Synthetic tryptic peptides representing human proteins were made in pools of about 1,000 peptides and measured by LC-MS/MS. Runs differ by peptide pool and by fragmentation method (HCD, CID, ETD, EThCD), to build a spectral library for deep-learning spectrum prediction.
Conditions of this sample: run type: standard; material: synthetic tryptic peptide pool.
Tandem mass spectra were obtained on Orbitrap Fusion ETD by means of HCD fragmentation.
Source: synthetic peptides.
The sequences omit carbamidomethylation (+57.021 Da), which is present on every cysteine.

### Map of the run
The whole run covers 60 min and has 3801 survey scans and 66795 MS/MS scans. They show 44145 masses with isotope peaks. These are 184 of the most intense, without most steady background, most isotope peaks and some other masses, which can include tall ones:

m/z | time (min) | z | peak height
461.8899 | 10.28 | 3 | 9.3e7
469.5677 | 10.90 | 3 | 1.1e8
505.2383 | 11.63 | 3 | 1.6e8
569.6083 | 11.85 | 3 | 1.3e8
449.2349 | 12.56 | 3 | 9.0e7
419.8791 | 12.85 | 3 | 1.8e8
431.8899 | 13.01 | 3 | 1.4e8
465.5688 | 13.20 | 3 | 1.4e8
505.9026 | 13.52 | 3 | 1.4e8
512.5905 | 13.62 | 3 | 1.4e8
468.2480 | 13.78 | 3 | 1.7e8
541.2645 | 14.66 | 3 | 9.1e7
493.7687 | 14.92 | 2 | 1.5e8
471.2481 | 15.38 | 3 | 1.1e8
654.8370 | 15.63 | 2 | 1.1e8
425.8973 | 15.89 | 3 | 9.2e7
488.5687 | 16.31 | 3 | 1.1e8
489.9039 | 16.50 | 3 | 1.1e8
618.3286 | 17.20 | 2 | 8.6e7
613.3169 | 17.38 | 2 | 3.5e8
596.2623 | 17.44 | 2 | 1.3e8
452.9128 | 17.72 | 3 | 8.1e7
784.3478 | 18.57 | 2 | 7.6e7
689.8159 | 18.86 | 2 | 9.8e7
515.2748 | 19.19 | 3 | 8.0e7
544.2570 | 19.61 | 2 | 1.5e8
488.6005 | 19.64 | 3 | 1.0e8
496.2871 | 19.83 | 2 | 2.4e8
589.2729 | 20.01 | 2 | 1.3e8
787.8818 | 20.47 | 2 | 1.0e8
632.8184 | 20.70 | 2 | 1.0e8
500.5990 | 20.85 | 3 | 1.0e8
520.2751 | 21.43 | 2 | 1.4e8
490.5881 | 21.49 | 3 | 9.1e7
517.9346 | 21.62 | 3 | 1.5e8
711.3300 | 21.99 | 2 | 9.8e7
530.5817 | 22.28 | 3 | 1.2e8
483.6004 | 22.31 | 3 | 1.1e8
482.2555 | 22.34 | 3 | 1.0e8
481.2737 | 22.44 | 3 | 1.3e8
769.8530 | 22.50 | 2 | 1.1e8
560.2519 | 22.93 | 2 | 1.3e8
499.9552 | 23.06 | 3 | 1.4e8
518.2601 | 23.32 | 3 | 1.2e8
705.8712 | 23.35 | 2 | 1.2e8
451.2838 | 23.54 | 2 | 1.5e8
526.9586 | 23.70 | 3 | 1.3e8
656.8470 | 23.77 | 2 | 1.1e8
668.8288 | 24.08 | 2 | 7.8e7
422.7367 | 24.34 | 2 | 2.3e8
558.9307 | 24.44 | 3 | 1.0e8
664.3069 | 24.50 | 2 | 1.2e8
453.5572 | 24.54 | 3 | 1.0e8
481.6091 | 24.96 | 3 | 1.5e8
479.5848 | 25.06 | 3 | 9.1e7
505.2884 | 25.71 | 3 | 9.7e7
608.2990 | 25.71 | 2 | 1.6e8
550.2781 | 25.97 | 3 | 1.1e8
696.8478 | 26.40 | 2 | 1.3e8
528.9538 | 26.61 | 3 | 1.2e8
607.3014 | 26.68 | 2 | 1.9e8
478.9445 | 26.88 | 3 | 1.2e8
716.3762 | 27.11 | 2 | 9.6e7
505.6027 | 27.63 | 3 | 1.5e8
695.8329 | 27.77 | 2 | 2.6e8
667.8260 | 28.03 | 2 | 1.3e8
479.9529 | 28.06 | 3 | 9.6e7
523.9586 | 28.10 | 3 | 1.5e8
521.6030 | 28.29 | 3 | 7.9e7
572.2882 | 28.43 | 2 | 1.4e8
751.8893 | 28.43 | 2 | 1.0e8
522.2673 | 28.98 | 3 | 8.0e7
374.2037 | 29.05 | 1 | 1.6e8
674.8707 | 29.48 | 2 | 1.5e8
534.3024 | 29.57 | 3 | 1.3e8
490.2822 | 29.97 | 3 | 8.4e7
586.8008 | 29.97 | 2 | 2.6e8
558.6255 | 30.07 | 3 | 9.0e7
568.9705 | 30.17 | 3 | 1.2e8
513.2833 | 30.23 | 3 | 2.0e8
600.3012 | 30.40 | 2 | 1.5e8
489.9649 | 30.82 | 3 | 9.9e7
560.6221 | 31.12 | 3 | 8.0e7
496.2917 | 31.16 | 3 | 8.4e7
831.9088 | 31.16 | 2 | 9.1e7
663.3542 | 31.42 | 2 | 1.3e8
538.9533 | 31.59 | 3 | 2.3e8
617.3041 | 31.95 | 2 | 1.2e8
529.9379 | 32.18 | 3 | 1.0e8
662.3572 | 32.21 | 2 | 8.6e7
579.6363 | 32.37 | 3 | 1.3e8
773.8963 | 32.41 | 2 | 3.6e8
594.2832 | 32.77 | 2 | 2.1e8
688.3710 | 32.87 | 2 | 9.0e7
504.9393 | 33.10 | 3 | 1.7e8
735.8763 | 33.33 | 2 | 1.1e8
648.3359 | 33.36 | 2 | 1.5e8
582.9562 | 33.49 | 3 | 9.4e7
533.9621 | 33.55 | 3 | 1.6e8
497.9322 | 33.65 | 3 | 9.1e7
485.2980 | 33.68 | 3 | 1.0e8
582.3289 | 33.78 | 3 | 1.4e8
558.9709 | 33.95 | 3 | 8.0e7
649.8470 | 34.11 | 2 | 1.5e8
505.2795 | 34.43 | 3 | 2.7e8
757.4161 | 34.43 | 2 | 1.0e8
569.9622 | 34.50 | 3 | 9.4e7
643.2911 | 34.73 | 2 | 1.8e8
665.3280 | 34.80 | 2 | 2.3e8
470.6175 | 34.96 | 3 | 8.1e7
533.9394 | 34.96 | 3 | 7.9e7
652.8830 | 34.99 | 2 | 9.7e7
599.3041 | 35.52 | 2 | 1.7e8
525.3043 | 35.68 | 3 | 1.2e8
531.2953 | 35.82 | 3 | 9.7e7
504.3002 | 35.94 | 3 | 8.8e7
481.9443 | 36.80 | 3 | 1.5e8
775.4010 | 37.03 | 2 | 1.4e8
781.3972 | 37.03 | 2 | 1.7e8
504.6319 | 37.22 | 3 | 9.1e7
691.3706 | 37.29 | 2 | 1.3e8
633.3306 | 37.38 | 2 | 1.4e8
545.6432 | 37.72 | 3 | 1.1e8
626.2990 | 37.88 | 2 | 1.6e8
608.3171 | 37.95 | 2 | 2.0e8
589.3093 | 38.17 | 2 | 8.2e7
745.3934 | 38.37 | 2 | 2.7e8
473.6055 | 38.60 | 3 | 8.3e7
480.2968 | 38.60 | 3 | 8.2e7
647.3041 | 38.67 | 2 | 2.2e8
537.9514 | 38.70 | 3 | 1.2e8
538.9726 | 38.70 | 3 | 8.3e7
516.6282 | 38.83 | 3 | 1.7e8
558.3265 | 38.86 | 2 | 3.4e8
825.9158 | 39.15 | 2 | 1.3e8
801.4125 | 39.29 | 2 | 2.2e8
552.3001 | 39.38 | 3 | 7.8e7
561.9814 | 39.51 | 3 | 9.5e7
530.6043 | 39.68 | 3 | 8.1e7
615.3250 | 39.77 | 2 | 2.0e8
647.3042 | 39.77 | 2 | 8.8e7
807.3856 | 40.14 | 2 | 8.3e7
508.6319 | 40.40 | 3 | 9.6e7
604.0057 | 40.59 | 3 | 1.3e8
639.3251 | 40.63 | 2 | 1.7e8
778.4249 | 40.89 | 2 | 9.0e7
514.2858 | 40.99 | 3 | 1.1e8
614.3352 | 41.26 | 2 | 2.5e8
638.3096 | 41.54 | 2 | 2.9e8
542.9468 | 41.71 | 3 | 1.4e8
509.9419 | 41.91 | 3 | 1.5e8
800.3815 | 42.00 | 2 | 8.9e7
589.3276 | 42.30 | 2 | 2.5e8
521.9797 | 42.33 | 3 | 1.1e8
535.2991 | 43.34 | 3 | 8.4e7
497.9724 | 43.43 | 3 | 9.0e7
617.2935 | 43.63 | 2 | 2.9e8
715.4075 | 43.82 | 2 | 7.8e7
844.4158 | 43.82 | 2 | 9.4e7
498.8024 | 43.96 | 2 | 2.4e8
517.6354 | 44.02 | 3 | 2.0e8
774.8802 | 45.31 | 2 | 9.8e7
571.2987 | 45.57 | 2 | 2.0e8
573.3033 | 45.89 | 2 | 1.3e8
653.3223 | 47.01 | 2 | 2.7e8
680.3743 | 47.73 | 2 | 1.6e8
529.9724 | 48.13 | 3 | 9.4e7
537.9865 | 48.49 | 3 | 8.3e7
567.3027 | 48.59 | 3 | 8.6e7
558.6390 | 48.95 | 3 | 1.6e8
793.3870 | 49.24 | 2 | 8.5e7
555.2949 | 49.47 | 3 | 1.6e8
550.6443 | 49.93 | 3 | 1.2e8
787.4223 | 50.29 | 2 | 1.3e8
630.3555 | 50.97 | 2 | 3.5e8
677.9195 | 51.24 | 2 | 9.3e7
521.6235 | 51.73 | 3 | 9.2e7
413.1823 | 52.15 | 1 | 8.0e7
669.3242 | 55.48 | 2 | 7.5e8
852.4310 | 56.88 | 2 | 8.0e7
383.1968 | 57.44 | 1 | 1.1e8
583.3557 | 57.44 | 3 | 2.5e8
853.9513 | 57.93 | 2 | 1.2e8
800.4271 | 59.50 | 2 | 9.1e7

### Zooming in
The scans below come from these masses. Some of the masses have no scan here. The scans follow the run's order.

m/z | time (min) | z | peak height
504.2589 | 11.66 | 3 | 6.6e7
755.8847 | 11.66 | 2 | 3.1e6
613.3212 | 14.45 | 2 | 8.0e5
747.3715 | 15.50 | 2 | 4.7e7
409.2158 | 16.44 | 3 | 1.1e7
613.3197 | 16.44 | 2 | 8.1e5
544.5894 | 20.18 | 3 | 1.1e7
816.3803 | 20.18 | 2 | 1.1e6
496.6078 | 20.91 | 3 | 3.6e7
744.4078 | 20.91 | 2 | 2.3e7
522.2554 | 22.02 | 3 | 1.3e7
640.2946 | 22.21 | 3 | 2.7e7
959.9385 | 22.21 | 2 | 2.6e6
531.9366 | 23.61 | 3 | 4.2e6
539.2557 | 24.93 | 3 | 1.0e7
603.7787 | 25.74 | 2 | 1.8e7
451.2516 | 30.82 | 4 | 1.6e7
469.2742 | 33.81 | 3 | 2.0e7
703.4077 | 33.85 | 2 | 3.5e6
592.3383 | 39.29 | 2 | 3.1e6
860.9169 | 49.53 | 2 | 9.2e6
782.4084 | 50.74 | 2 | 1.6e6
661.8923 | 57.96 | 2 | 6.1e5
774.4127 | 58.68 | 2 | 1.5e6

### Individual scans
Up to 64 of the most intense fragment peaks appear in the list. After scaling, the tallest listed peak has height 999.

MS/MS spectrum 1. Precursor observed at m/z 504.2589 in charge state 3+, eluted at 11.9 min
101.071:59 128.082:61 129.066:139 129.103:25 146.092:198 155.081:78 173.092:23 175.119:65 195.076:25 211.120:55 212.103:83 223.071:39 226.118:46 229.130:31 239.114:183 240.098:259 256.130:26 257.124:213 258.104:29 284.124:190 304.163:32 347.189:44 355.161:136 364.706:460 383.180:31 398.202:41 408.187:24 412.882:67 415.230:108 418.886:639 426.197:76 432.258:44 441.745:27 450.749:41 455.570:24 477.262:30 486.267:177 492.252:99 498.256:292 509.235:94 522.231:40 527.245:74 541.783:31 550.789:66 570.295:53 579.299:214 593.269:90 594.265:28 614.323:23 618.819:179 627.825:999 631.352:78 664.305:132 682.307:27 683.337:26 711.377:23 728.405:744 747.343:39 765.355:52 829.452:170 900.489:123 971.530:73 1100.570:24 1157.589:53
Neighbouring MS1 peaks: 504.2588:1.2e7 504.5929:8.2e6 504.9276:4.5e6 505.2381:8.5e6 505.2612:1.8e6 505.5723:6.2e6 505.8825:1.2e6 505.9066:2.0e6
Fragment matches:
m/z 175.119: y1
m/z 304.163: y2
m/z 432.258: y3
m/z 631.352: y5
m/z 728.405: y6
m/z 364.706: y6^2
m/z 829.452: y7
m/z 415.230: y7^2
m/z 900.489: y8
m/z 450.749: y8^2
m/z 971.530: y9
m/z 486.267: y9^2
m/z 1100.570: y10
m/z 550.789: y10^2
m/z 1157.589: y11
m/z 579.299: y11^2
m/z 627.825: y12^2
m/z 418.886: y12^3
m/z 257.124: b2
m/z 614.323: y5-NH3
m/z 711.377: y6-NH3
m/z 441.745: y8-H2O^2
m/z 477.262: y9-H2O^2
m/z 541.783: y10-H2O^2
m/z 570.295: y11-H2O^2
m/z 618.819: y12-H2O^2
m/z 683.337: y13-NH3^2
m/z 239.114: b2-H2O
m/z 240.098: b2-NH3
m/z 522.231: b5-H2O
m/z 593.269: b6-H2O
m/z 664.305: b7-H2O
m/z 765.355: b8-H2O
m/z 101.071: a1
m/z 229.130: a2
m/z 498.256: prec-H2O^3
m/z 155.081: internal PG
m/z 173.092: internal AT
m/z 226.118: internal QP
m/z 258.104: internal GEA
m/z 284.124: internal PGE
m/z 355.161: internal PGEA
m/z 398.202: internal ATPQ
m/z 426.197: internal PGEAA
m/z 527.245: internal PGEAAT
m/z 594.265: b6-H2O M+1
Best hit: QQPGEAATPQAKER
Estimated confidence: 99%

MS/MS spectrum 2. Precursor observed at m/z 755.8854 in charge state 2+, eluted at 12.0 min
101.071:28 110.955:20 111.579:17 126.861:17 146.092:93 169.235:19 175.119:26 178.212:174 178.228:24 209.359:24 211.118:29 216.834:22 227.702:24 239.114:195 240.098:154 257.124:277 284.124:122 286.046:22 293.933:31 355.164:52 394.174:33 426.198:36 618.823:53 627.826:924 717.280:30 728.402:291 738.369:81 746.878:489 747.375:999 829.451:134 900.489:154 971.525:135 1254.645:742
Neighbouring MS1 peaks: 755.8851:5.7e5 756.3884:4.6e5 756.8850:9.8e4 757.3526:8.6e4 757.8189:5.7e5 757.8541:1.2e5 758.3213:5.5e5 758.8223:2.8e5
The same neutral mass as scan 1, at another charge and at about the same time. Recurring here: scan 1's b2, y1, y6, y7, y8, y9 and y12^2.
Fragment matches:
m/z 175.119: y1
m/z 728.402: y6
m/z 829.451: y7
m/z 900.489: y8
m/z 971.525: y9
m/z 1254.645: y12
m/z 627.826: y12^2
m/z 257.124: b2
m/z 618.823: y12-H2O^2
m/z 239.114: b2-H2O
m/z 240.098: b2-NH3
m/z 394.174: b4-NH3
m/z 101.071: a1
m/z 746.878: prec-H2O^2
m/z 747.375: prec-NH3^2
m/z 284.124: internal PGE
m/z 355.164: internal PGEA
m/z 426.198: internal PGEAA
Best hit: QQPGEAATPQAKER
Estimated confidence: 90%

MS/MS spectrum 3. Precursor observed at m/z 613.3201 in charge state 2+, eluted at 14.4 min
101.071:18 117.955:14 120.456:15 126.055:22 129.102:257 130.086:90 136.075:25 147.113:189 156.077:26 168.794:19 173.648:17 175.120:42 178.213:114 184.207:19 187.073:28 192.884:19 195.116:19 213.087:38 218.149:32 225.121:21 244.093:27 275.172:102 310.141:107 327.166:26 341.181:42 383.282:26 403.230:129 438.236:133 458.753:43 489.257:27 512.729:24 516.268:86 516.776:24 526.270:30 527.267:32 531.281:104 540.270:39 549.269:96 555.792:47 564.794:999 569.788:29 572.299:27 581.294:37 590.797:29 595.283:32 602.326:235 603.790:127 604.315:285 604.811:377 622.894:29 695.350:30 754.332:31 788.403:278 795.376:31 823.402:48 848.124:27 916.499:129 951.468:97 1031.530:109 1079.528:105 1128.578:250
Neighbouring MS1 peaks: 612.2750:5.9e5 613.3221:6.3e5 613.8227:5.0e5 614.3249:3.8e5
Fragment matches:
m/z 147.113: y1
m/z 218.149: y2
m/z 275.172: y3
m/z 403.230: y5
m/z 602.326: y7
m/z 788.403: y8
m/z 916.499: y9
m/z 458.753: y9^2
m/z 1031.530: y10
m/z 516.268: y10^2
m/z 1128.578: y11
m/z 564.794: y11^2
m/z 195.116: b2
m/z 310.141: b3
m/z 438.236: b4
m/z 695.350: b6
m/z 823.402: b7
m/z 951.468: b9
m/z 1079.528: b11
m/z 540.270: b11^2
m/z 129.102: y1-H2O
m/z 130.086: y1-NH3
m/z 555.792: y11-H2O^2
m/z 604.315: prec-H2O^2
m/z 604.811: prec-NH3^2
m/z 213.087: internal PD
m/z 341.181: internal PDK
m/z 527.267: internal PDKW
m/z 101.071: imm. Q
m/z 516.776: y10^2 M+1
Best hit: PPDKWAQGAGAK
Estimated confidence: 99%

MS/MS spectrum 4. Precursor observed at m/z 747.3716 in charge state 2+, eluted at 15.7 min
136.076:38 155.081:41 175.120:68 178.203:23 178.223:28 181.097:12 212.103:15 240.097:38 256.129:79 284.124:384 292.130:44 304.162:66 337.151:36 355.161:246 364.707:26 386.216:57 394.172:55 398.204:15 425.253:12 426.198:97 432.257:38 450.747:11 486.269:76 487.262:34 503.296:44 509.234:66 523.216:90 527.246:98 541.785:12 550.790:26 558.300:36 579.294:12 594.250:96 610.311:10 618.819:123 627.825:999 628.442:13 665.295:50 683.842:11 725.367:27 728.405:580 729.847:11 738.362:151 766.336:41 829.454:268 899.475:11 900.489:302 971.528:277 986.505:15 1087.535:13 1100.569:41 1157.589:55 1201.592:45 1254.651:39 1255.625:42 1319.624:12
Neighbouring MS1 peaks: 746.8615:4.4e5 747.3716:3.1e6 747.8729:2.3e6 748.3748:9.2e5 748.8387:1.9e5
Compared with scan 1, this peptide measures about 17.03 Da lighter. Recurring here: scan 1's y8^2, y9, y9^2, y10, y10^2, y11, y11^2 and y12^2. Shifted by that mass: that scan's b2 to 240.097.
Fragment matches:
m/z 175.120: y1
m/z 304.162: y2
m/z 432.257: y3
m/z 503.296: y4
m/z 728.405: y6
m/z 829.454: y7
m/z 900.489: y8
m/z 450.747: y8^2
m/z 971.528: y9
m/z 486.269: y9^2
m/z 1100.569: y10
m/z 550.790: y10^2
m/z 1157.589: y11
m/z 579.294: y11^2
m/z 1254.651: y12
m/z 627.825: y12^2
m/z 240.097: b2
m/z 337.151: b3
m/z 394.172: b4
m/z 523.216: b5
m/z 594.250: b6
m/z 665.295: b7
m/z 766.336: b8
m/z 1319.624: b13
m/z 541.785: y10-H2O^2
m/z 618.819: y12-H2O^2
m/z 212.103: a2
m/z 738.362: prec-H2O^2
m/z 155.081: internal PG
m/z 284.124: internal PGE
m/z 355.161: internal PGEA
m/z 398.204: internal ATPQ
m/z 425.253: internal PQAK
m/z 426.198: internal PGEAA
m/z 527.246: internal PGEAAT
Best hit: (pyro)-QQPGEAATPQAKER
Estimated confidence: 99%

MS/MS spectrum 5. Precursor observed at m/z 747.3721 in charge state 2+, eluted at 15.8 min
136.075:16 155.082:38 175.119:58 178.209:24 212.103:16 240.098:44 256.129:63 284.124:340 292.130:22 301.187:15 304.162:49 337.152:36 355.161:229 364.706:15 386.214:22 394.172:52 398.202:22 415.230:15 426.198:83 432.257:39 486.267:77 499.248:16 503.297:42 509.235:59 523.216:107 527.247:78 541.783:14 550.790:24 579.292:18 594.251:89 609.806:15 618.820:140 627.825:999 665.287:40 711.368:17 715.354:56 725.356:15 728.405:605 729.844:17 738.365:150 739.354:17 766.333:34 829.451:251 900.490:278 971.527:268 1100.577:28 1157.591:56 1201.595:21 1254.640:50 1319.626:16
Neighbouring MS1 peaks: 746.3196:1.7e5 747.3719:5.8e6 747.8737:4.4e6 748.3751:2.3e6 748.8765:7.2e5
Same precursor as scan 4 and at about the same time. Recurring here: that scan's y8, y9, y9^2, y10, y10^2, y11, y12 and y12^2.
Fragment matches:
m/z 175.119: y1
m/z 304.162: y2
m/z 432.257: y3
m/z 503.297: y4
m/z 728.405: y6
m/z 829.451: y7
m/z 415.230: y7^2
m/z 900.490: y8
m/z 971.527: y9
m/z 486.267: y9^2
m/z 1100.577: y10
m/z 550.790: y10^2
m/z 1157.591: y11
m/z 1254.640: y12
m/z 627.825: y12^2
m/z 240.098: b2
m/z 337.152: b3
m/z 394.172: b4
m/z 523.216: b5
m/z 594.251: b6
m/z 665.287: b7
m/z 766.333: b8
m/z 1319.626: b13
m/z 541.783: y10-H2O^2
m/z 618.820: y12-H2O^2
m/z 212.103: a2
m/z 738.365: prec-H2O^2
m/z 155.082: internal PG
m/z 284.124: internal PGE
m/z 355.161: internal PGEA
m/z 398.202: internal ATPQ
m/z 426.198: internal PGEAA
m/z 527.247: internal PGEAAT
Best hit: (pyro)-QQPGEAATPQAKER
Estimated confidence: 99%

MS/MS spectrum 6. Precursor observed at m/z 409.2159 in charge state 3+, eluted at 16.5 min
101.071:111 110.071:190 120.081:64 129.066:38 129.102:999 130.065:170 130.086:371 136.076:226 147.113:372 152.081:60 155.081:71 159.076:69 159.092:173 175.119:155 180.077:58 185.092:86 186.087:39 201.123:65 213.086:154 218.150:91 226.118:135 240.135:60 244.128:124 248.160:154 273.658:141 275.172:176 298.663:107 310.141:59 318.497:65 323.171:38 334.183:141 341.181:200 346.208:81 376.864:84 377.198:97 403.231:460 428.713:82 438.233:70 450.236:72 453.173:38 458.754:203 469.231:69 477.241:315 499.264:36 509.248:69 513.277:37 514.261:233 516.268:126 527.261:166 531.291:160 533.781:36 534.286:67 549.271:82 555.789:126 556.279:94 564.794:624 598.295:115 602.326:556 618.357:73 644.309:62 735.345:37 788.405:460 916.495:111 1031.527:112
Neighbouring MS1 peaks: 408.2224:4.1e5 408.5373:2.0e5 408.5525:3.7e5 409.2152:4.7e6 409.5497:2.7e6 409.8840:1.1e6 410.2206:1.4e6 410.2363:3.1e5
Same neutral mass as scan 3, in a different charge state, but 2 min later. Recurring here: that scan's y5, y7, y8, y9, y9^2, y10, y10^2 and y11^2.
Fragment matches:
m/z 147.113: y1
m/z 218.150: y2
m/z 275.172: y3
m/z 346.208: y4
m/z 403.231: y5
m/z 531.291: y6
m/z 602.326: y7
m/z 788.405: y8
m/z 916.495: y9
m/z 458.754: y9^2
m/z 1031.527: y10
m/z 516.268: y10^2
m/z 564.794: y11^2
m/z 376.864: y11^3
m/z 310.141: b3
m/z 438.233: b4
m/z 129.102: y1-H2O
m/z 130.086: y1-NH3
m/z 201.123: y2-NH3
m/z 514.261: y6-NH3
m/z 450.236: y9-NH3^2
m/z 555.789: y11-H2O^2
m/z 556.279: y11-NH3^2
m/z 129.066: internal GA
m/z 185.092: internal PD-CO
m/z 186.087: internal QG
m/z 213.086: internal PD
m/z 244.128: internal DK
m/z 341.181: internal PDK
m/z 527.261: internal PDKW
m/z 598.295: internal PDKWA
m/z 101.071: imm. Q
m/z 159.092: imm. W
m/z 377.198: y11^3 M+1
Best hit: PPDKWAQGAGAK
Estimated confidence: 99%

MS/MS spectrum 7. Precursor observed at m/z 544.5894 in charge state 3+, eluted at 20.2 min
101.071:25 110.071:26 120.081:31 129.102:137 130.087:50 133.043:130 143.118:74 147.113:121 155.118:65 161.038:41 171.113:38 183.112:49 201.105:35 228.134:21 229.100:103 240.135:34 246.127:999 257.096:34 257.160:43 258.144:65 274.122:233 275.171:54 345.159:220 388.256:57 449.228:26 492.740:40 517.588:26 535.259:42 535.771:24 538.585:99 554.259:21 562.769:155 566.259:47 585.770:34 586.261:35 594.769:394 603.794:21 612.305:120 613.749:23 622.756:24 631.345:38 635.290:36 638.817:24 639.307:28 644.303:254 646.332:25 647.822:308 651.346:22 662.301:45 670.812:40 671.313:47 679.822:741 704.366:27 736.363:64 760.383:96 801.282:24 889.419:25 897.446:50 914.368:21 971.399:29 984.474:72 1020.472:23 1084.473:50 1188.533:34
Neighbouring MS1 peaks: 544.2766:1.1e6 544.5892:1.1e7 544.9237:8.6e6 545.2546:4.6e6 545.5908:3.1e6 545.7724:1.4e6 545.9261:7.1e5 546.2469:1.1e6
Fragment matches:
m/z 147.113: y1
m/z 275.171: y2
m/z 388.256: y3
m/z 760.383: y6
m/z 897.446: y7
m/z 449.228: y7^2
m/z 984.474: y8
m/z 492.740: y8^2
m/z 566.259: y9^2
m/z 1188.533: y10
m/z 594.769: y10^2
m/z 644.303: y11^2
m/z 679.822: y12^2
m/z 736.363: y13^2
m/z 274.122: b2
m/z 345.159: b3
m/z 622.756: b11^2
m/z 129.102: y1-H2O
m/z 130.087: y1-NH3
m/z 257.160: y2-H2O
m/z 258.144: y2-NH3
m/z 562.769: y10-CH4SO^2
m/z 585.770: y10-H2O^2
m/z 586.261: y10-NH3^2
m/z 612.305: y11-CH4SO^2
m/z 647.822: y12-CH4SO^2
m/z 670.812: y12-H2O^2
m/z 671.313: y12-NH3^2
m/z 704.366: y13-CH4SO^2
m/z 613.749: b11-H2O^2
m/z 133.043: a1
m/z 246.127: a2
m/z 538.585: prec-H2O^3
m/z 143.118: internal AV-CO
m/z 171.113: internal AV
m/z 228.134: internal AVG
m/z 101.071: imm. Q
m/z 110.071: imm. H
Best hit: CLAVGM(ox)SHNEELQK
Estimated confidence: 99%

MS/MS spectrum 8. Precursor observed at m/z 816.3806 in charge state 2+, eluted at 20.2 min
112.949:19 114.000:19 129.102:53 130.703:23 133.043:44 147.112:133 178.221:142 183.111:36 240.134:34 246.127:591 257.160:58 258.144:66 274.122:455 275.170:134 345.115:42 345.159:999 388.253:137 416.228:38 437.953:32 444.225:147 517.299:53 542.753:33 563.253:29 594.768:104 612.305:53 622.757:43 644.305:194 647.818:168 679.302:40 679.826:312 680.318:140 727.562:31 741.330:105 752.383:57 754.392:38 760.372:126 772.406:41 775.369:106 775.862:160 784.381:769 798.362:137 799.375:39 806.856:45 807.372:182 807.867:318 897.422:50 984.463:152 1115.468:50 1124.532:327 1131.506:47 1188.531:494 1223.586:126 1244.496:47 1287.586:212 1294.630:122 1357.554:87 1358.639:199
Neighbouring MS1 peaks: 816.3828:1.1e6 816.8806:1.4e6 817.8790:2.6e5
Same neutral mass as scan 7, at another charge and at about the same time. The peaks in common include scan 7's y2, y3, y6, y8, y10, y10^2, y11^2 and y12^2.
Fragment matches:
m/z 147.112: y1
m/z 275.170: y2
m/z 388.253: y3
m/z 517.299: y4
m/z 760.372: y6
m/z 897.422: y7
m/z 984.463: y8
m/z 1131.506: y9
m/z 1188.531: y10
m/z 594.768: y10^2
m/z 1287.586: y11
m/z 644.305: y11^2
m/z 1358.639: y12
m/z 679.826: y12^2
m/z 274.122: b2
m/z 345.159: b3
m/z 444.225: b4
m/z 1115.468: b10
m/z 1244.496: b11
m/z 622.757: b11^2
m/z 1357.554: b12
m/z 679.302: b12^2
m/z 129.102: y1-H2O
m/z 257.160: y2-H2O
m/z 258.144: y2-NH3
m/z 1124.532: y10-CH4SO
m/z 1223.586: y11-CH4SO
m/z 612.305: y11-CH4SO^2
m/z 1294.630: y12-CH4SO
m/z 647.818: y12-CH4SO^2
m/z 133.043: a1
m/z 246.127: a2
m/z 416.228: a4
m/z 784.381: prec-CH4SO^2
m/z 807.372: prec-H2O^2
m/z 807.867: prec-NH3^2
m/z 680.318: y12^2 M+1
Best hit: CLAVGM(ox)SHNEELQK
Estimated confidence: 99%

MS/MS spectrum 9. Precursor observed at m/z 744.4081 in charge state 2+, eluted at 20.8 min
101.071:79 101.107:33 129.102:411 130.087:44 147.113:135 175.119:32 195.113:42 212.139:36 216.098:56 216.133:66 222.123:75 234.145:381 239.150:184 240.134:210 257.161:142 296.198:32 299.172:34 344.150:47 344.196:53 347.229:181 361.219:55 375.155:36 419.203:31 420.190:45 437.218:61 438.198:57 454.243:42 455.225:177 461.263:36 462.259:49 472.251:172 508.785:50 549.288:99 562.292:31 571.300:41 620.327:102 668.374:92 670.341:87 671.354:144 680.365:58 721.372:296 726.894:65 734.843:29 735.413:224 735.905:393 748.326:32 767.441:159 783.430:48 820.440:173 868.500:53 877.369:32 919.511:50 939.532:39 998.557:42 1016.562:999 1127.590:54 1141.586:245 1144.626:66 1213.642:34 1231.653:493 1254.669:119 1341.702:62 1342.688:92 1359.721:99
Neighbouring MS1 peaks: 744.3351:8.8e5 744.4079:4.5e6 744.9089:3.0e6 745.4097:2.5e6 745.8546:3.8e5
Fragment matches:
m/z 147.113: y1
m/z 234.145: y2
m/z 347.229: y3
m/z 462.259: y4
m/z 549.288: y5
m/z 620.327: y6
m/z 721.372: y7
m/z 820.440: y8
m/z 919.511: y9
m/z 1016.562: y10
m/z 508.785: y10^2
m/z 1144.626: y11
m/z 1231.653: y12
m/z 1359.721: y13
m/z 680.365: y13^2
m/z 257.161: b2
m/z 344.196: b3
m/z 472.251: b4
m/z 668.374: b6
m/z 767.441: b7
m/z 939.532: b9
m/z 1141.586: b11
m/z 571.300: b11^2
m/z 1254.669: b12
m/z 1341.702: b13
m/z 671.354: b13^2
m/z 129.102: y1-H2O
m/z 130.087: y1-NH3
m/z 216.133: y2-H2O
m/z 998.557: y10-H2O
m/z 1127.590: y11-NH3
m/z 1213.642: y12-H2O
m/z 1342.688: y13-NH3
m/z 239.150: b2-H2O
m/z 240.134: b2-NH3
m/z 454.243: b4-H2O
m/z 455.225: b4-NH3
m/z 461.263: b9-H2O^2
m/z 562.292: b11-H2O^2
m/z 101.107: a1
m/z 216.098: internal QS
m/z 296.198: internal PVV
m/z 375.155: internal TASD
m/z 101.071: imm. Q
Best hit: KQSQPVVTASDISK
Estimated confidence: 99%

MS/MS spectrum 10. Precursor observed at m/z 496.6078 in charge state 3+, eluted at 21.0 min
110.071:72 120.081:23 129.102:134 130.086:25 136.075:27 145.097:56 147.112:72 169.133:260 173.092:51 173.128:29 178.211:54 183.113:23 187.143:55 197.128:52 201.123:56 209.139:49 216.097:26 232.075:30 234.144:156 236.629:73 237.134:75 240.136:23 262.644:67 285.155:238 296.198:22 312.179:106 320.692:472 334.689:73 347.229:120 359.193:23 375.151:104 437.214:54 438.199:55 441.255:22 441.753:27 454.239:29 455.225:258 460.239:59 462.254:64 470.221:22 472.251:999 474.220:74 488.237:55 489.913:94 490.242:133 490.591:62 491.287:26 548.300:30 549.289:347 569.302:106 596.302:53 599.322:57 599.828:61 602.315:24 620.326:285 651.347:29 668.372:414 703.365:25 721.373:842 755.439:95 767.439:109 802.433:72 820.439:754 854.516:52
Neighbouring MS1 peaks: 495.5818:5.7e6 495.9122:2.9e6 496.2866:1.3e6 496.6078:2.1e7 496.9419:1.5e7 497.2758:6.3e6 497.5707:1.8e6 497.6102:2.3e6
The same neutral mass as scan 9, in a different charge state and at about the same time. The peaks in common include scan 9's y1, y2, y3, y4, y5, y6, y7 and y8.
Fragment matches:
m/z 147.112: y1
m/z 234.144: y2
m/z 347.229: y3
m/z 462.254: y4
m/z 549.289: y5
m/z 620.326: y6
m/z 721.373: y7
m/z 820.439: y8
m/z 472.251: b4
m/z 236.629: b4^2
m/z 569.302: b5
m/z 285.155: b5^2
m/z 668.372: b6
m/z 334.689: b6^2
m/z 767.439: b7
m/z 129.102: y1-H2O
m/z 130.086: y1-NH3
m/z 602.315: y6-H2O
m/z 703.365: y7-H2O
m/z 802.433: y8-H2O
m/z 240.136: b2-NH3
m/z 120.081: b2-H2O^2
m/z 454.239: b4-H2O
m/z 455.225: b4-NH3
m/z 651.347: b6-NH3
m/z 145.097: internal TA-CO
m/z 169.133: internal PV-CO
m/z 173.092: internal TA
m/z 173.128: internal VT-CO
m/z 183.113: internal VT-H2O
m/z 197.128: internal PV
m/z 201.123: internal VT
m/z 216.097: internal QS
m/z 296.198: internal PVV
m/z 359.193: internal VTAS
m/z 375.151: internal TASD
Best hit: KQSQPVVTASDISK
Estimated confidence: 99%

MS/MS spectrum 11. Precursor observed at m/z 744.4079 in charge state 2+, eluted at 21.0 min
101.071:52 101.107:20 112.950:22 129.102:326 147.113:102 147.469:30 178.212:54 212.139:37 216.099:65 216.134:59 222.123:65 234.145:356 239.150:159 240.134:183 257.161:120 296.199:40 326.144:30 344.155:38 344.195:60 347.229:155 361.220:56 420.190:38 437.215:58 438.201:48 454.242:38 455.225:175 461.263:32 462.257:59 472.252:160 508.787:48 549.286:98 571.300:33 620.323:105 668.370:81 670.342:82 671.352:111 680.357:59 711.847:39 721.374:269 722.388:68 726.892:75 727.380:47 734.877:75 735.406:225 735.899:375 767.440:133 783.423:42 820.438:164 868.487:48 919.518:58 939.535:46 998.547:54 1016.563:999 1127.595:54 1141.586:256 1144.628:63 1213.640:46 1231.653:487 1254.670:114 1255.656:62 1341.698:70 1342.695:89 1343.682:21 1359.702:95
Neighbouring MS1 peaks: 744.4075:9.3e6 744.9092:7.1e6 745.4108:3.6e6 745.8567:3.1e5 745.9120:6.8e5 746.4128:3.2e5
Same neutral mass as scan 10, at another charge and at about the same time. Shared peaks include that scan's y1, y2, y3, y4, y5, y6, y7 and y8.
Fragment matches:
m/z 147.113: y1
m/z 234.145: y2
m/z 347.229: y3
m/z 462.257: y4
m/z 549.286: y5
m/z 620.323: y6
m/z 721.374: y7
m/z 820.438: y8
m/z 919.518: y9
m/z 1016.563: y10
m/z 508.787: y10^2
m/z 1144.628: y11
m/z 1231.653: y12
m/z 1359.702: y13
m/z 680.357: y13^2
m/z 257.161: b2
m/z 344.195: b3
m/z 472.252: b4
m/z 668.370: b6
m/z 767.440: b7
m/z 868.487: b8
m/z 939.535: b9
m/z 1141.586: b11
m/z 571.300: b11^2
m/z 1254.670: b12
m/z 1341.698: b13
m/z 671.352: b13^2
m/z 129.102: y1-H2O
m/z 216.134: y2-H2O
m/z 998.547: y10-H2O
m/z 1127.595: y11-NH3
m/z 1213.640: y12-H2O
m/z 1342.695: y13-NH3
m/z 239.150: b2-H2O
m/z 240.134: b2-NH3
m/z 454.242: b4-H2O
m/z 455.225: b4-NH3
m/z 461.263: b9-H2O^2
m/z 101.107: a1
m/z 735.406: prec-H2O^2
m/z 735.899: prec-NH3^2
m/z 216.099: internal QS
m/z 296.199: internal PVV
m/z 326.144: internal QSQ-H2O
m/z 344.155: internal QSQ
m/z 101.071: imm. Q
m/z 722.388: y7 M+1
m/z 1255.656: b12 M+1
m/z 1343.682: y13-NH3 M+1
Best hit: KQSQPVVTASDISK
Estimated confidence: 99%

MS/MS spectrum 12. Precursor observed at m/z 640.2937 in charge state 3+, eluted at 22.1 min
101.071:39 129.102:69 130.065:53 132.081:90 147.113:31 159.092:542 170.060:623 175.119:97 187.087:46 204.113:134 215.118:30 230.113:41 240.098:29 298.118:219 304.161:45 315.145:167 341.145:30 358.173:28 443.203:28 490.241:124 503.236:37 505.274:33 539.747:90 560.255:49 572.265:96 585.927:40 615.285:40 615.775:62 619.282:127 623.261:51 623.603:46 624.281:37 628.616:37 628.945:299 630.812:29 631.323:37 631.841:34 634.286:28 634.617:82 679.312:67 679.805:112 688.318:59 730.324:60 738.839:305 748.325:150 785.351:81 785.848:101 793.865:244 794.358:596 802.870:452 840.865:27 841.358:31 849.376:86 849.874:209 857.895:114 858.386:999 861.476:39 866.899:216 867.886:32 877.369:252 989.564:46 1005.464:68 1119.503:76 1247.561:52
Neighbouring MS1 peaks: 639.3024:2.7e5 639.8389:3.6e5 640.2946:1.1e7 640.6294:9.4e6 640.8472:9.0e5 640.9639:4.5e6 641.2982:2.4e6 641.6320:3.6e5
Fragment matches:
m/z 175.119: y1
m/z 304.161: y2
m/z 490.241: y3
m/z 619.282: y4
m/z 748.325: y5
m/z 877.369: y6
m/z 1005.464: y7
m/z 503.236: y7^2
m/z 1119.503: y8
m/z 560.255: y8^2
m/z 1247.561: y9
m/z 624.281: y9^2
m/z 688.318: y10^2
m/z 738.839: y11^2
m/z 802.870: y12^2
m/z 866.899: y13^2
m/z 315.145: b2
m/z 443.203: b3
m/z 615.285: y9-H2O^2
m/z 615.775: y9-NH3^2
m/z 679.312: y10-H2O^2
m/z 679.805: y10-NH3^2
m/z 793.865: y12-H2O^2
m/z 794.358: y12-NH3^2
m/z 857.895: y13-H2O^2
m/z 858.386: y13-NH3^2
m/z 298.118: b2-NH3
m/z 634.286: prec-H2O^3
m/z 634.617: prec-NH3^3
m/z 230.113: internal QT
m/z 358.173: internal QQT
m/z 101.071: imm. Q
m/z 159.092: imm. W
Best hit: WQQTQQNKEEEWER
Estimated confidence: 99%

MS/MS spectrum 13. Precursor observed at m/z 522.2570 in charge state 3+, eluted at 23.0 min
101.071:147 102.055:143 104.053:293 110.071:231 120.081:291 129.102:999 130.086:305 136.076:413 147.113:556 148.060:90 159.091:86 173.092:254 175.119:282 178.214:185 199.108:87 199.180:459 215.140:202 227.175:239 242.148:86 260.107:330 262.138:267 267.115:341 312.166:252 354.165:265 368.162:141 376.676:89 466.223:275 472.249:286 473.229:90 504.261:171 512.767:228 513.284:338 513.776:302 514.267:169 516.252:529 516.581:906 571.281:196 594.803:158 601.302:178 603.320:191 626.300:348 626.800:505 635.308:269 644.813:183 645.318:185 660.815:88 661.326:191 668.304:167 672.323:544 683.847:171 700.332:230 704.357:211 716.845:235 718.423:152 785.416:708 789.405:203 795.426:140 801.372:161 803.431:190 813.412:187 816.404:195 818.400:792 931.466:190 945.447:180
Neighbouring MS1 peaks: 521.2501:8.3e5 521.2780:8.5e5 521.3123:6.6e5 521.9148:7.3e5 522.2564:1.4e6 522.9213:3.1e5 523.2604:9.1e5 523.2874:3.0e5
Fragment matches: no assignments
Best hit: unassigned

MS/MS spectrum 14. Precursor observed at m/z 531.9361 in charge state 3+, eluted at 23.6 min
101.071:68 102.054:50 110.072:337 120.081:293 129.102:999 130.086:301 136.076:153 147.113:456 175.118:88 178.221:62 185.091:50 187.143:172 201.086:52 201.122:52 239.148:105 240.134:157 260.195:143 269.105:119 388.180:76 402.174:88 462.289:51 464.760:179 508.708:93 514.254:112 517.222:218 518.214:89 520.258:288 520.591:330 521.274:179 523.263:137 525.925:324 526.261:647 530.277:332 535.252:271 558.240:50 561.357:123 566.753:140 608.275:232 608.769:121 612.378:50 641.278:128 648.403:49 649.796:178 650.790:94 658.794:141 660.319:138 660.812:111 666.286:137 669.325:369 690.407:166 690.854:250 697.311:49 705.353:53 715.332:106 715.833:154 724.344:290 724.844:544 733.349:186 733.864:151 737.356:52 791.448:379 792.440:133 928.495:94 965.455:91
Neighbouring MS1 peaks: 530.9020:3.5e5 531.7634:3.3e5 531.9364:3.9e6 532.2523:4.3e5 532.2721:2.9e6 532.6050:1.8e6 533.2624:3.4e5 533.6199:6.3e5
Fragment matches:
m/z 147.113: y1
m/z 260.195: y2
m/z 462.289: y4
m/z 561.357: y5
m/z 690.407: y6
m/z 791.448: y7
m/z 928.495: y8
m/z 464.760: y8^2
m/z 530.277: y9^2
m/z 669.325: y11^2
m/z 733.349: y12^2
m/z 535.252: b4
m/z 666.286: b5
m/z 402.174: b6^2
m/z 517.222: b8^2
m/z 566.753: b9^2
m/z 724.344: b12^2
m/z 129.102: y1-H2O
m/z 130.086: y1-NH3
m/z 521.274: y9-H2O^2
m/z 660.319: y11-H2O^2
m/z 660.812: y11-NH3^2
m/z 724.844: y12-NH3^2
m/z 239.148: b2-H2O
m/z 240.134: b2-NH3
m/z 120.081: b2-H2O^2
m/z 518.214: b4-NH3
m/z 508.708: b8-NH3^2
m/z 558.240: b9-NH3^2
m/z 608.275: b10-H2O^2
m/z 608.769: b10-NH3^2
m/z 658.794: b11-H2O^2
m/z 715.332: b12-H2O^2
m/z 715.833: b12-NH3^2
m/z 525.925: prec-H2O^3
m/z 526.261: prec-NH3^3
m/z 201.122: internal VT
m/z 269.105: internal MH
m/z 101.071: imm. Q
m/z 102.054: imm. E
m/z 110.072: imm. H
m/z 136.076: imm. Y
m/z 792.440: y7 M+1
Best hit: KQYDMHTEVTTLK
Estimated confidence: 99%

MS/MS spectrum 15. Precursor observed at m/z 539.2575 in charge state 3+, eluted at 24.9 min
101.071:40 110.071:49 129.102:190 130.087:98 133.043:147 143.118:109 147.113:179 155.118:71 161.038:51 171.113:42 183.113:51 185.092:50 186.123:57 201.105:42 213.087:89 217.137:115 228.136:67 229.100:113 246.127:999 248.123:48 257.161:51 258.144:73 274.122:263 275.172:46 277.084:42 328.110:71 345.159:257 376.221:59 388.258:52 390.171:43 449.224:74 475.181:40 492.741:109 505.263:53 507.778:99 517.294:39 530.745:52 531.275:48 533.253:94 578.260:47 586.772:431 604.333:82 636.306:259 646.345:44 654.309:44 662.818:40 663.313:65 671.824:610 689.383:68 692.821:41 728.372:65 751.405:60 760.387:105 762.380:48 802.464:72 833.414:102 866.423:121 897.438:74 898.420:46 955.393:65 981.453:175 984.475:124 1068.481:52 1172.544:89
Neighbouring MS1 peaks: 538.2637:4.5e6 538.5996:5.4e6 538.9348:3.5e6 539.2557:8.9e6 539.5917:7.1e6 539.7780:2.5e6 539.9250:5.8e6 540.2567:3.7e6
Against scan 7, the neutral mass is about 16.00 Da lighter. Shared peaks include scan 7's y1, y2, y3, y6, y7, y7^2, y8 and y8^2. Moved by the same mass, divided by the ion's charge: scan 7's y10 to 1172.544, y10^2 to 586.772, y11^2 to 636.306, y12^2 to 671.824, y13^2 to 728.372.
Fragment matches:
m/z 147.113: y1
m/z 275.172: y2
m/z 388.258: y3
m/z 517.294: y4
m/z 646.345: y5
m/z 760.387: y6
m/z 897.438: y7
m/z 449.224: y7^2
m/z 984.475: y8
m/z 492.741: y8^2
m/z 1172.544: y10
m/z 586.772: y10^2
m/z 636.306: y11^2
m/z 671.824: y12^2
m/z 728.372: y13^2
m/z 274.122: b2
m/z 345.159: b3
m/z 129.102: y1-H2O
m/z 130.087: y1-NH3
m/z 257.161: y2-H2O
m/z 258.144: y2-NH3
m/z 578.260: y10-NH3^2
m/z 662.818: y12-H2O^2
m/z 663.313: y12-NH3^2
m/z 133.043: a1
m/z 246.127: a2
m/z 533.253: prec-H2O^3
m/z 143.118: internal AV-CO
m/z 171.113: internal AV
m/z 228.136: internal AVG
m/z 101.071: imm. Q
m/z 110.071: imm. H
Best hit: CLAVGMSHNEELQK
Estimated confidence: 99%

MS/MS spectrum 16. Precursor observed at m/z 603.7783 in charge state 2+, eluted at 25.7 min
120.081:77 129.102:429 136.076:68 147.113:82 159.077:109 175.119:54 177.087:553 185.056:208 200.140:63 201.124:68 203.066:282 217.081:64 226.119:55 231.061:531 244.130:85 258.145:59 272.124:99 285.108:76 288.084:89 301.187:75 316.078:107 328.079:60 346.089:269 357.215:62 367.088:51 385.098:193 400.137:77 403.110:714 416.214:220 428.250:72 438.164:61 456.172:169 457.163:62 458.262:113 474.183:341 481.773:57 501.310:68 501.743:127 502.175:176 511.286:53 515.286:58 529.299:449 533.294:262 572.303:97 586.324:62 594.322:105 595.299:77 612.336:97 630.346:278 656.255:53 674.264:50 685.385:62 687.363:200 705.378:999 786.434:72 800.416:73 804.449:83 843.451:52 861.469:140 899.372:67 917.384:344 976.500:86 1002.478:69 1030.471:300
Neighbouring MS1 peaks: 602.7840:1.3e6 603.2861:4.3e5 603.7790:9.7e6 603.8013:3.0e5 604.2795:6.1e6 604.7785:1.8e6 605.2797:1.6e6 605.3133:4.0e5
Fragment matches:
m/z 177.087: y2
m/z 533.294: y5
m/z 705.378: y7
m/z 804.449: y8
m/z 861.469: y9
m/z 976.500: y10
m/z 231.061: b2
m/z 346.089: b3
m/z 403.110: b4
m/z 502.175: b5
m/z 674.264: b7
m/z 917.384: b9
m/z 1030.471: b10
m/z 159.077: y2-H2O
m/z 515.286: y5-H2O
m/z 586.324: y6-H2O
m/z 687.363: y7-H2O
m/z 786.434: y8-H2O
m/z 843.451: y9-H2O
m/z 328.079: b3-H2O
m/z 385.098: b4-H2O
m/z 656.255: b7-H2O
m/z 899.372: b9-H2O
m/z 203.066: a2
m/z 474.183: a5
m/z 1002.478: a10
m/z 200.140: internal AK
m/z 201.124: internal VT
m/z 244.130: internal KD
m/z 258.145: internal GVT
m/z 272.124: internal DGV
m/z 288.084: internal DDG
m/z 301.187: internal TAK
m/z 357.215: internal KDL
m/z 416.214: internal TAKD
m/z 428.250: internal AKDL
m/z 458.262: internal KDLT
Best hit: DDDGVTAKDLTG
Estimated confidence: 99%

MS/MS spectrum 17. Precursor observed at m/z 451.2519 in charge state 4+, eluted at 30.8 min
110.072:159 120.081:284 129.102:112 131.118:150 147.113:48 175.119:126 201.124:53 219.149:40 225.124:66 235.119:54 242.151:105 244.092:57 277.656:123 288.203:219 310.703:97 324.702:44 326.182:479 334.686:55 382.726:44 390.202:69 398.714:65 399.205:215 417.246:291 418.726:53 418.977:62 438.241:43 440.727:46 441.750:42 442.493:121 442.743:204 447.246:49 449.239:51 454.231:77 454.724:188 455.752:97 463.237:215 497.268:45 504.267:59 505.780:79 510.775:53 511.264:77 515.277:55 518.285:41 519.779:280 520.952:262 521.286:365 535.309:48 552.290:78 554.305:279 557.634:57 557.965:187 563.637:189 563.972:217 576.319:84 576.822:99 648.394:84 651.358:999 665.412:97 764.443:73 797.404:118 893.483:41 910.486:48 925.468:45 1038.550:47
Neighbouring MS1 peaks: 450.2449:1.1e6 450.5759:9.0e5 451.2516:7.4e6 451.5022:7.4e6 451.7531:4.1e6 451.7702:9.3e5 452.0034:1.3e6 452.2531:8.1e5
Fragment matches:
m/z 175.119: y1
m/z 288.203: y2
m/z 417.246: y3
m/z 554.305: y4
m/z 277.656: y4^2
m/z 651.358: y5
m/z 326.182: y5^2
m/z 764.443: y6
m/z 382.726: y6^2
m/z 893.483: y7
m/z 447.246: y7^2
m/z 504.267: y8^2
m/z 520.952: y12^3
m/z 563.637: y13^3
m/z 242.151: b2
m/z 648.394: b5
m/z 324.702: b5^2
m/z 1038.550: b8
m/z 519.779: b8^2
m/z 576.319: b9^2
m/z 438.241: y7-H2O^2
m/z 225.124: b2-NH3
m/z 510.775: b8-H2O^2
m/z 511.264: b8-NH3^2
m/z 235.119: internal PH
m/z 244.092: internal NE
m/z 454.231: internal NELP
m/z 535.309: internal QLRH
m/z 110.072: imm. H
m/z 120.081: imm. F
m/z 521.286: y12^3 M+1
m/z 563.972: y13^3 M+1
m/z 576.822: b9^2 M+1
Best hit: LQLRHFNELPHELR
Estimated confidence: 99%

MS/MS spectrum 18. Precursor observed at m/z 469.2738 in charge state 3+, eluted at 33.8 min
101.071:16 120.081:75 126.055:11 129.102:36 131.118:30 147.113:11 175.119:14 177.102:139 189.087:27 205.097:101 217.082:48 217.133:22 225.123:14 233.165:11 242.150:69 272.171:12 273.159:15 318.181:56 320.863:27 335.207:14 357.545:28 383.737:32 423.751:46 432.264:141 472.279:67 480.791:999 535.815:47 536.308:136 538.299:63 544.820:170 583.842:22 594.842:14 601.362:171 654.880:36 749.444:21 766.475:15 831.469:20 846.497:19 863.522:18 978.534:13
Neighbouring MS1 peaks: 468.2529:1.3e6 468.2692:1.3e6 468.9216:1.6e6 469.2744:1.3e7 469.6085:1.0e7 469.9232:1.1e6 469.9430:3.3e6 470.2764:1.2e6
Fragment matches:
m/z 175.119: y1
m/z 272.171: y2
m/z 335.207: y5^2
m/z 766.475: y6
m/z 383.737: y6^2
m/z 863.522: y7
m/z 432.264: y7^2
m/z 480.791: y8^2
m/z 544.820: y9^2
m/z 601.362: y10^2
m/z 205.097: b2
m/z 318.181: b3
m/z 749.444: y6-NH3
m/z 846.497: y7-NH3
m/z 423.751: y7-NH3^2
m/z 472.279: y8-NH3^2
m/z 536.308: y9-NH3^2
m/z 177.102: a2
m/z 242.150: internal LQ
m/z 101.071: imm. Q
m/z 120.081: imm. F
Best hit: GFLQPPPLRQPR
Estimated confidence: 99%

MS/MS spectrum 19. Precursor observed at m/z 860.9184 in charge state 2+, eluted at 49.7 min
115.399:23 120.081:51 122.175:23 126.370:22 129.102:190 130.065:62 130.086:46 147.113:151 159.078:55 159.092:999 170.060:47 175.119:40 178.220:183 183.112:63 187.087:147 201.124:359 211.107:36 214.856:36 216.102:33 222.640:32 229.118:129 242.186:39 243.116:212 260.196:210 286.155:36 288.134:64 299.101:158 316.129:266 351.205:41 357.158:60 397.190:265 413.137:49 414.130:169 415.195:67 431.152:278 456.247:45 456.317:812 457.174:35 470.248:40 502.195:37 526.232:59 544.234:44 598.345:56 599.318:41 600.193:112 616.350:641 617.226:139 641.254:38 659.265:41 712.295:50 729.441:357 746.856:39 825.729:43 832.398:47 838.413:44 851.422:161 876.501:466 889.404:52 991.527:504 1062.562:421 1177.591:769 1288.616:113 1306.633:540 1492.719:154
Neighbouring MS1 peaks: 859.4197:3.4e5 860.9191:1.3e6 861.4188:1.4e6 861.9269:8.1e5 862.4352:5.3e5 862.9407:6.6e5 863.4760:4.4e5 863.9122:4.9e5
Fragment matches:
m/z 147.113: y1
m/z 260.196: y2
m/z 456.317: y4
m/z 616.350: y5
m/z 876.501: y7
m/z 991.527: y8
m/z 1062.562: y9
m/z 1177.591: y10
m/z 1306.633: y11
m/z 1492.719: y12
m/z 746.856: y12^2
m/z 229.118: b2
m/z 415.195: b3
m/z 544.234: b4
m/z 659.265: b5
m/z 129.102: y1-H2O
m/z 130.086: y1-NH3
m/z 242.186: y2-H2O
m/z 599.318: y5-NH3
m/z 1288.616: y11-H2O
m/z 211.107: b2-H2O
m/z 397.190: b3-H2O
m/z 526.232: b4-H2O
m/z 641.254: b5-H2O
m/z 712.295: b6-H2O
m/z 201.124: a2
m/z 286.155: internal VW
m/z 288.134: internal WE-CO
m/z 316.129: internal WE
m/z 357.158: internal CPV
m/z 431.152: internal WED
m/z 470.248: internal ICPV
m/z 502.195: internal WEDA
m/z 120.081: imm. F
m/z 159.092: imm. W
Best hit: EVWEDADFICPVLK
Estimated confidence: 99%

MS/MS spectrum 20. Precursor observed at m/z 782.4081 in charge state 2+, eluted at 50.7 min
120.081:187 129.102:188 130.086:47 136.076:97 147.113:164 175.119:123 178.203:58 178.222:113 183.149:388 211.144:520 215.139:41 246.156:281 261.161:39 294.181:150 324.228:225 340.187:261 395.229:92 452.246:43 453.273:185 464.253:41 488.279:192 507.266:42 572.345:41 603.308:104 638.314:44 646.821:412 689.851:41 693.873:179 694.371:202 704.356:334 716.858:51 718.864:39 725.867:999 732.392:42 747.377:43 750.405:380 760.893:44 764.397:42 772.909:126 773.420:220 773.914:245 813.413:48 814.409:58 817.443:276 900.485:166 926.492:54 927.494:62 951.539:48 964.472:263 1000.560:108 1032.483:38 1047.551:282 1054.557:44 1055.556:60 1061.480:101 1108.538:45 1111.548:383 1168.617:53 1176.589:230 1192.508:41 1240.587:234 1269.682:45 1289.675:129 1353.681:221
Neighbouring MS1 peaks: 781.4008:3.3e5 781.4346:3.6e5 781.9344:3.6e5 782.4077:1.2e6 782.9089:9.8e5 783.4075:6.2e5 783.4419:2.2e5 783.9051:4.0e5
Fragment matches:
m/z 175.119: y1
m/z 246.156: y2
m/z 488.279: y4
m/z 603.308: y5
m/z 704.356: y6
m/z 817.443: y7
m/z 964.472: y8
m/z 1111.548: y9
m/z 1240.587: y10
m/z 1353.681: y11
m/z 211.144: b2
m/z 324.228: b3
m/z 453.273: b4
m/z 747.377: b6
m/z 900.485: y8-CH4SO
m/z 1047.551: y9-CH4SO
m/z 1176.589: y10-CH4SO
m/z 1289.675: y11-CH4SO
m/z 183.149: a2
m/z 750.405: prec-CH4SO^2
m/z 215.139: internal IT
m/z 120.081: imm. F
Best hit: PLLEFM(ox)ITDLEAR
Estimated confidence: 99%

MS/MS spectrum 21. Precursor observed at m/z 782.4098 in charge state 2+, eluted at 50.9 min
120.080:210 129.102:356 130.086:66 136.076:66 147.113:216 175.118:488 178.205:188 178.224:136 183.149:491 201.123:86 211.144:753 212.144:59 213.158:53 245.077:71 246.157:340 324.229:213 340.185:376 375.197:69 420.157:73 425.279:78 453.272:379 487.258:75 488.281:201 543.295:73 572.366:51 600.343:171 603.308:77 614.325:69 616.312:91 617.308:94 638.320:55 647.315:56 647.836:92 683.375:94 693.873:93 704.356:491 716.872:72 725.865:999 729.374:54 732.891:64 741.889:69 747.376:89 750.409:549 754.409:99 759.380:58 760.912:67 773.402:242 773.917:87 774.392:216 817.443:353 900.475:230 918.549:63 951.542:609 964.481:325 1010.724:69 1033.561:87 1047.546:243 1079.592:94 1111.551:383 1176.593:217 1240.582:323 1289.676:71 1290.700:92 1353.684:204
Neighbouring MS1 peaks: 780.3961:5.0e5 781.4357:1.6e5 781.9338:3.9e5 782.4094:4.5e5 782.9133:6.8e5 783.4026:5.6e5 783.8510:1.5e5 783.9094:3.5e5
Same precursor as scan 20 and at about the same time. The peaks in common include that scan's y4, y5, y6, y7, y8, y9, y10 and y11.
Fragment matches:
m/z 175.118: y1
m/z 246.157: y2
m/z 375.197: y3
m/z 488.281: y4
m/z 603.308: y5
m/z 704.356: y6
m/z 817.443: y7
m/z 964.481: y8
m/z 1111.551: y9
m/z 1240.582: y10
m/z 1353.684: y11
m/z 211.144: b2
m/z 324.229: b3
m/z 453.272: b4
m/z 600.343: b5
m/z 747.376: b6
m/z 900.475: y8-CH4SO
m/z 1047.546: y9-CH4SO
m/z 1176.593: y10-CH4SO
m/z 1289.676: y11-CH4SO
m/z 683.375: b6-CH4SO
m/z 729.374: b6-H2O
m/z 183.149: a2
m/z 425.279: a4
m/z 750.409: prec-CH4SO^2
m/z 773.402: prec-H2O^2
m/z 120.080: imm. F
m/z 212.144: b2 M+1
m/z 773.917: prec-H2O^2 M+1
m/z 1290.700: y11-CH4SO M+1
Best hit: PLLEFM(ox)ITDLEAR
Estimated confidence: 99%

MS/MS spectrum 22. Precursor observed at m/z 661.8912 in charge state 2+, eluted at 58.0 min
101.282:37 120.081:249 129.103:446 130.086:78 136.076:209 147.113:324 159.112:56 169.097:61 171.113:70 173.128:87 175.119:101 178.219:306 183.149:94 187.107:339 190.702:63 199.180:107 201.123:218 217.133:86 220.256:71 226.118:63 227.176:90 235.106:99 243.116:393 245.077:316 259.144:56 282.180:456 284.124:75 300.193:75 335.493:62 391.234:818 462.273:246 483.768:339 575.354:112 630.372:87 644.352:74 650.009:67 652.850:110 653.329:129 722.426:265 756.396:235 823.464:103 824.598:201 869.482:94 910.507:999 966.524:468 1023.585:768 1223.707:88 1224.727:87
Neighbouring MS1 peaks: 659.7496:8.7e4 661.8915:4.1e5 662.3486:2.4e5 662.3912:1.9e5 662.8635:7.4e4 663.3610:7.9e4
Fragment matches:
m/z 147.113: y1
m/z 391.234: y3
m/z 462.273: y4
m/z 575.354: y5
m/z 722.426: y6
m/z 823.464: y7
m/z 910.507: y8
m/z 1023.585: y9
m/z 1223.707: y11
m/z 187.107: b2
m/z 300.193: b3
m/z 129.103: y1-H2O
m/z 130.086: y1-NH3
m/z 169.097: b2-H2O
m/z 282.180: b3-H2O
m/z 159.112: a2
m/z 173.128: internal SI-CO
m/z 199.180: internal IL-CO
m/z 201.123: internal SI
m/z 227.176: internal IL
m/z 120.081: imm. F
m/z 1224.727: y11 M+1
Best hit: VSILSTFLAPFK
Estimated confidence: 99%

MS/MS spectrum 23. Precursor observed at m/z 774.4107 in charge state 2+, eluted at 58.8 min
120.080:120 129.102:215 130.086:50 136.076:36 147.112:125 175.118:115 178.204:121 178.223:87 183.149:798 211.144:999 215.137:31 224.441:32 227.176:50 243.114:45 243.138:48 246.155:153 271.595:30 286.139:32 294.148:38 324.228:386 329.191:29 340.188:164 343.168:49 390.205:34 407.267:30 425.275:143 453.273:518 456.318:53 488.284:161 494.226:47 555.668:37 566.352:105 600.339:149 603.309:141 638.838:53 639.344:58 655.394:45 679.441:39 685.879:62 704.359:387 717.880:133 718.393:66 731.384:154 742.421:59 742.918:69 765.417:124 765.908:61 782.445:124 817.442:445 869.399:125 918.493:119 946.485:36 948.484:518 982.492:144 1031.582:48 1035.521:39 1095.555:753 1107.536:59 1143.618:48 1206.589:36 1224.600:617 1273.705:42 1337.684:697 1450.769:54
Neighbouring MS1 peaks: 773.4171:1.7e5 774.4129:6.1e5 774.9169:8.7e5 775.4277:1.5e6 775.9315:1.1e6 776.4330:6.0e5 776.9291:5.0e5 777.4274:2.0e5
Compared with scan 20, this peptide measures about 15.99 Da lighter. Shared peaks include that scan's b3, b4, y1, y2, y4, y5, y6 and y7. Moved by the same mass: that scan's b6 to 731.384, y8 to 948.484, y9 to 1095.555, y10 to 1224.600, y11 to 1337.684.
Fragment matches:
m/z 175.118: y1
m/z 246.155: y2
m/z 488.284: y4
m/z 603.309: y5
m/z 704.359: y6
m/z 817.442: y7
m/z 948.484: y8
m/z 1095.555: y9
m/z 1224.600: y10
m/z 1337.684: y11
m/z 1450.769: y12
m/z 211.144: b2
m/z 324.228: b3
m/z 453.273: b4
m/z 600.339: b5
m/z 731.384: b6
m/z 1206.589: y10-H2O
m/z 183.149: a2
m/z 425.275: a4
m/z 765.417: prec-H2O^2
m/z 765.908: prec-NH3^2
m/z 215.137: internal IT
m/z 227.176: internal LL
m/z 243.138: internal LE
m/z 390.205: internal LEF
m/z 120.080: imm. F
Best hit: PLLEFMITDLEAR
Estimated confidence: 99%

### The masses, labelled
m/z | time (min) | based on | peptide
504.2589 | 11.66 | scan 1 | QQPGEAATPQAKER
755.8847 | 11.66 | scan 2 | QQPGEAATPQAKER
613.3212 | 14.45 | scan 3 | PPDKWAQGAGAK
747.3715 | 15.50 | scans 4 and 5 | (pyro)-QQPGEAATPQAKER
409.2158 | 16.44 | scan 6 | PPDKWAQGAGAK
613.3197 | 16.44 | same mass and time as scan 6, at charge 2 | PPDKWAQGAGAK
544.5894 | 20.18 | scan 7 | CLAVGM(ox)SHNEELQK
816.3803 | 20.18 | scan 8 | CLAVGM(ox)SHNEELQK
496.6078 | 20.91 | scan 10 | KQSQPVVTASDISK
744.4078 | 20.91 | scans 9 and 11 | KQSQPVVTASDISK
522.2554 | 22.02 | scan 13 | unlabelled
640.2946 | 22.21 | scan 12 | WQQTQQNKEEEWER
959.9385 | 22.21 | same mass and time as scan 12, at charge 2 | WQQTQQNKEEEWER
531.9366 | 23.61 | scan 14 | KQYDMHTEVTTLK
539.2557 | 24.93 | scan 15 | CLAVGMSHNEELQK
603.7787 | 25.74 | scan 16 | DDDGVTAKDLTG
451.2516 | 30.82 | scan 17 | LQLRHFNELPHELR
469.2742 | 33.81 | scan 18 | GFLQPPPLRQPR
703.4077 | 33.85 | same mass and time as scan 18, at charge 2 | GFLQPPPLRQPR
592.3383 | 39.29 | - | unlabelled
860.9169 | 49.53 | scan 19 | EVWEDADFICPVLK
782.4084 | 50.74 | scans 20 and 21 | PLLEFM(ox)ITDLEAR
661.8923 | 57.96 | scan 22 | VSILSTFLAPFK
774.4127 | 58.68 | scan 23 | PLLEFMITDLEAR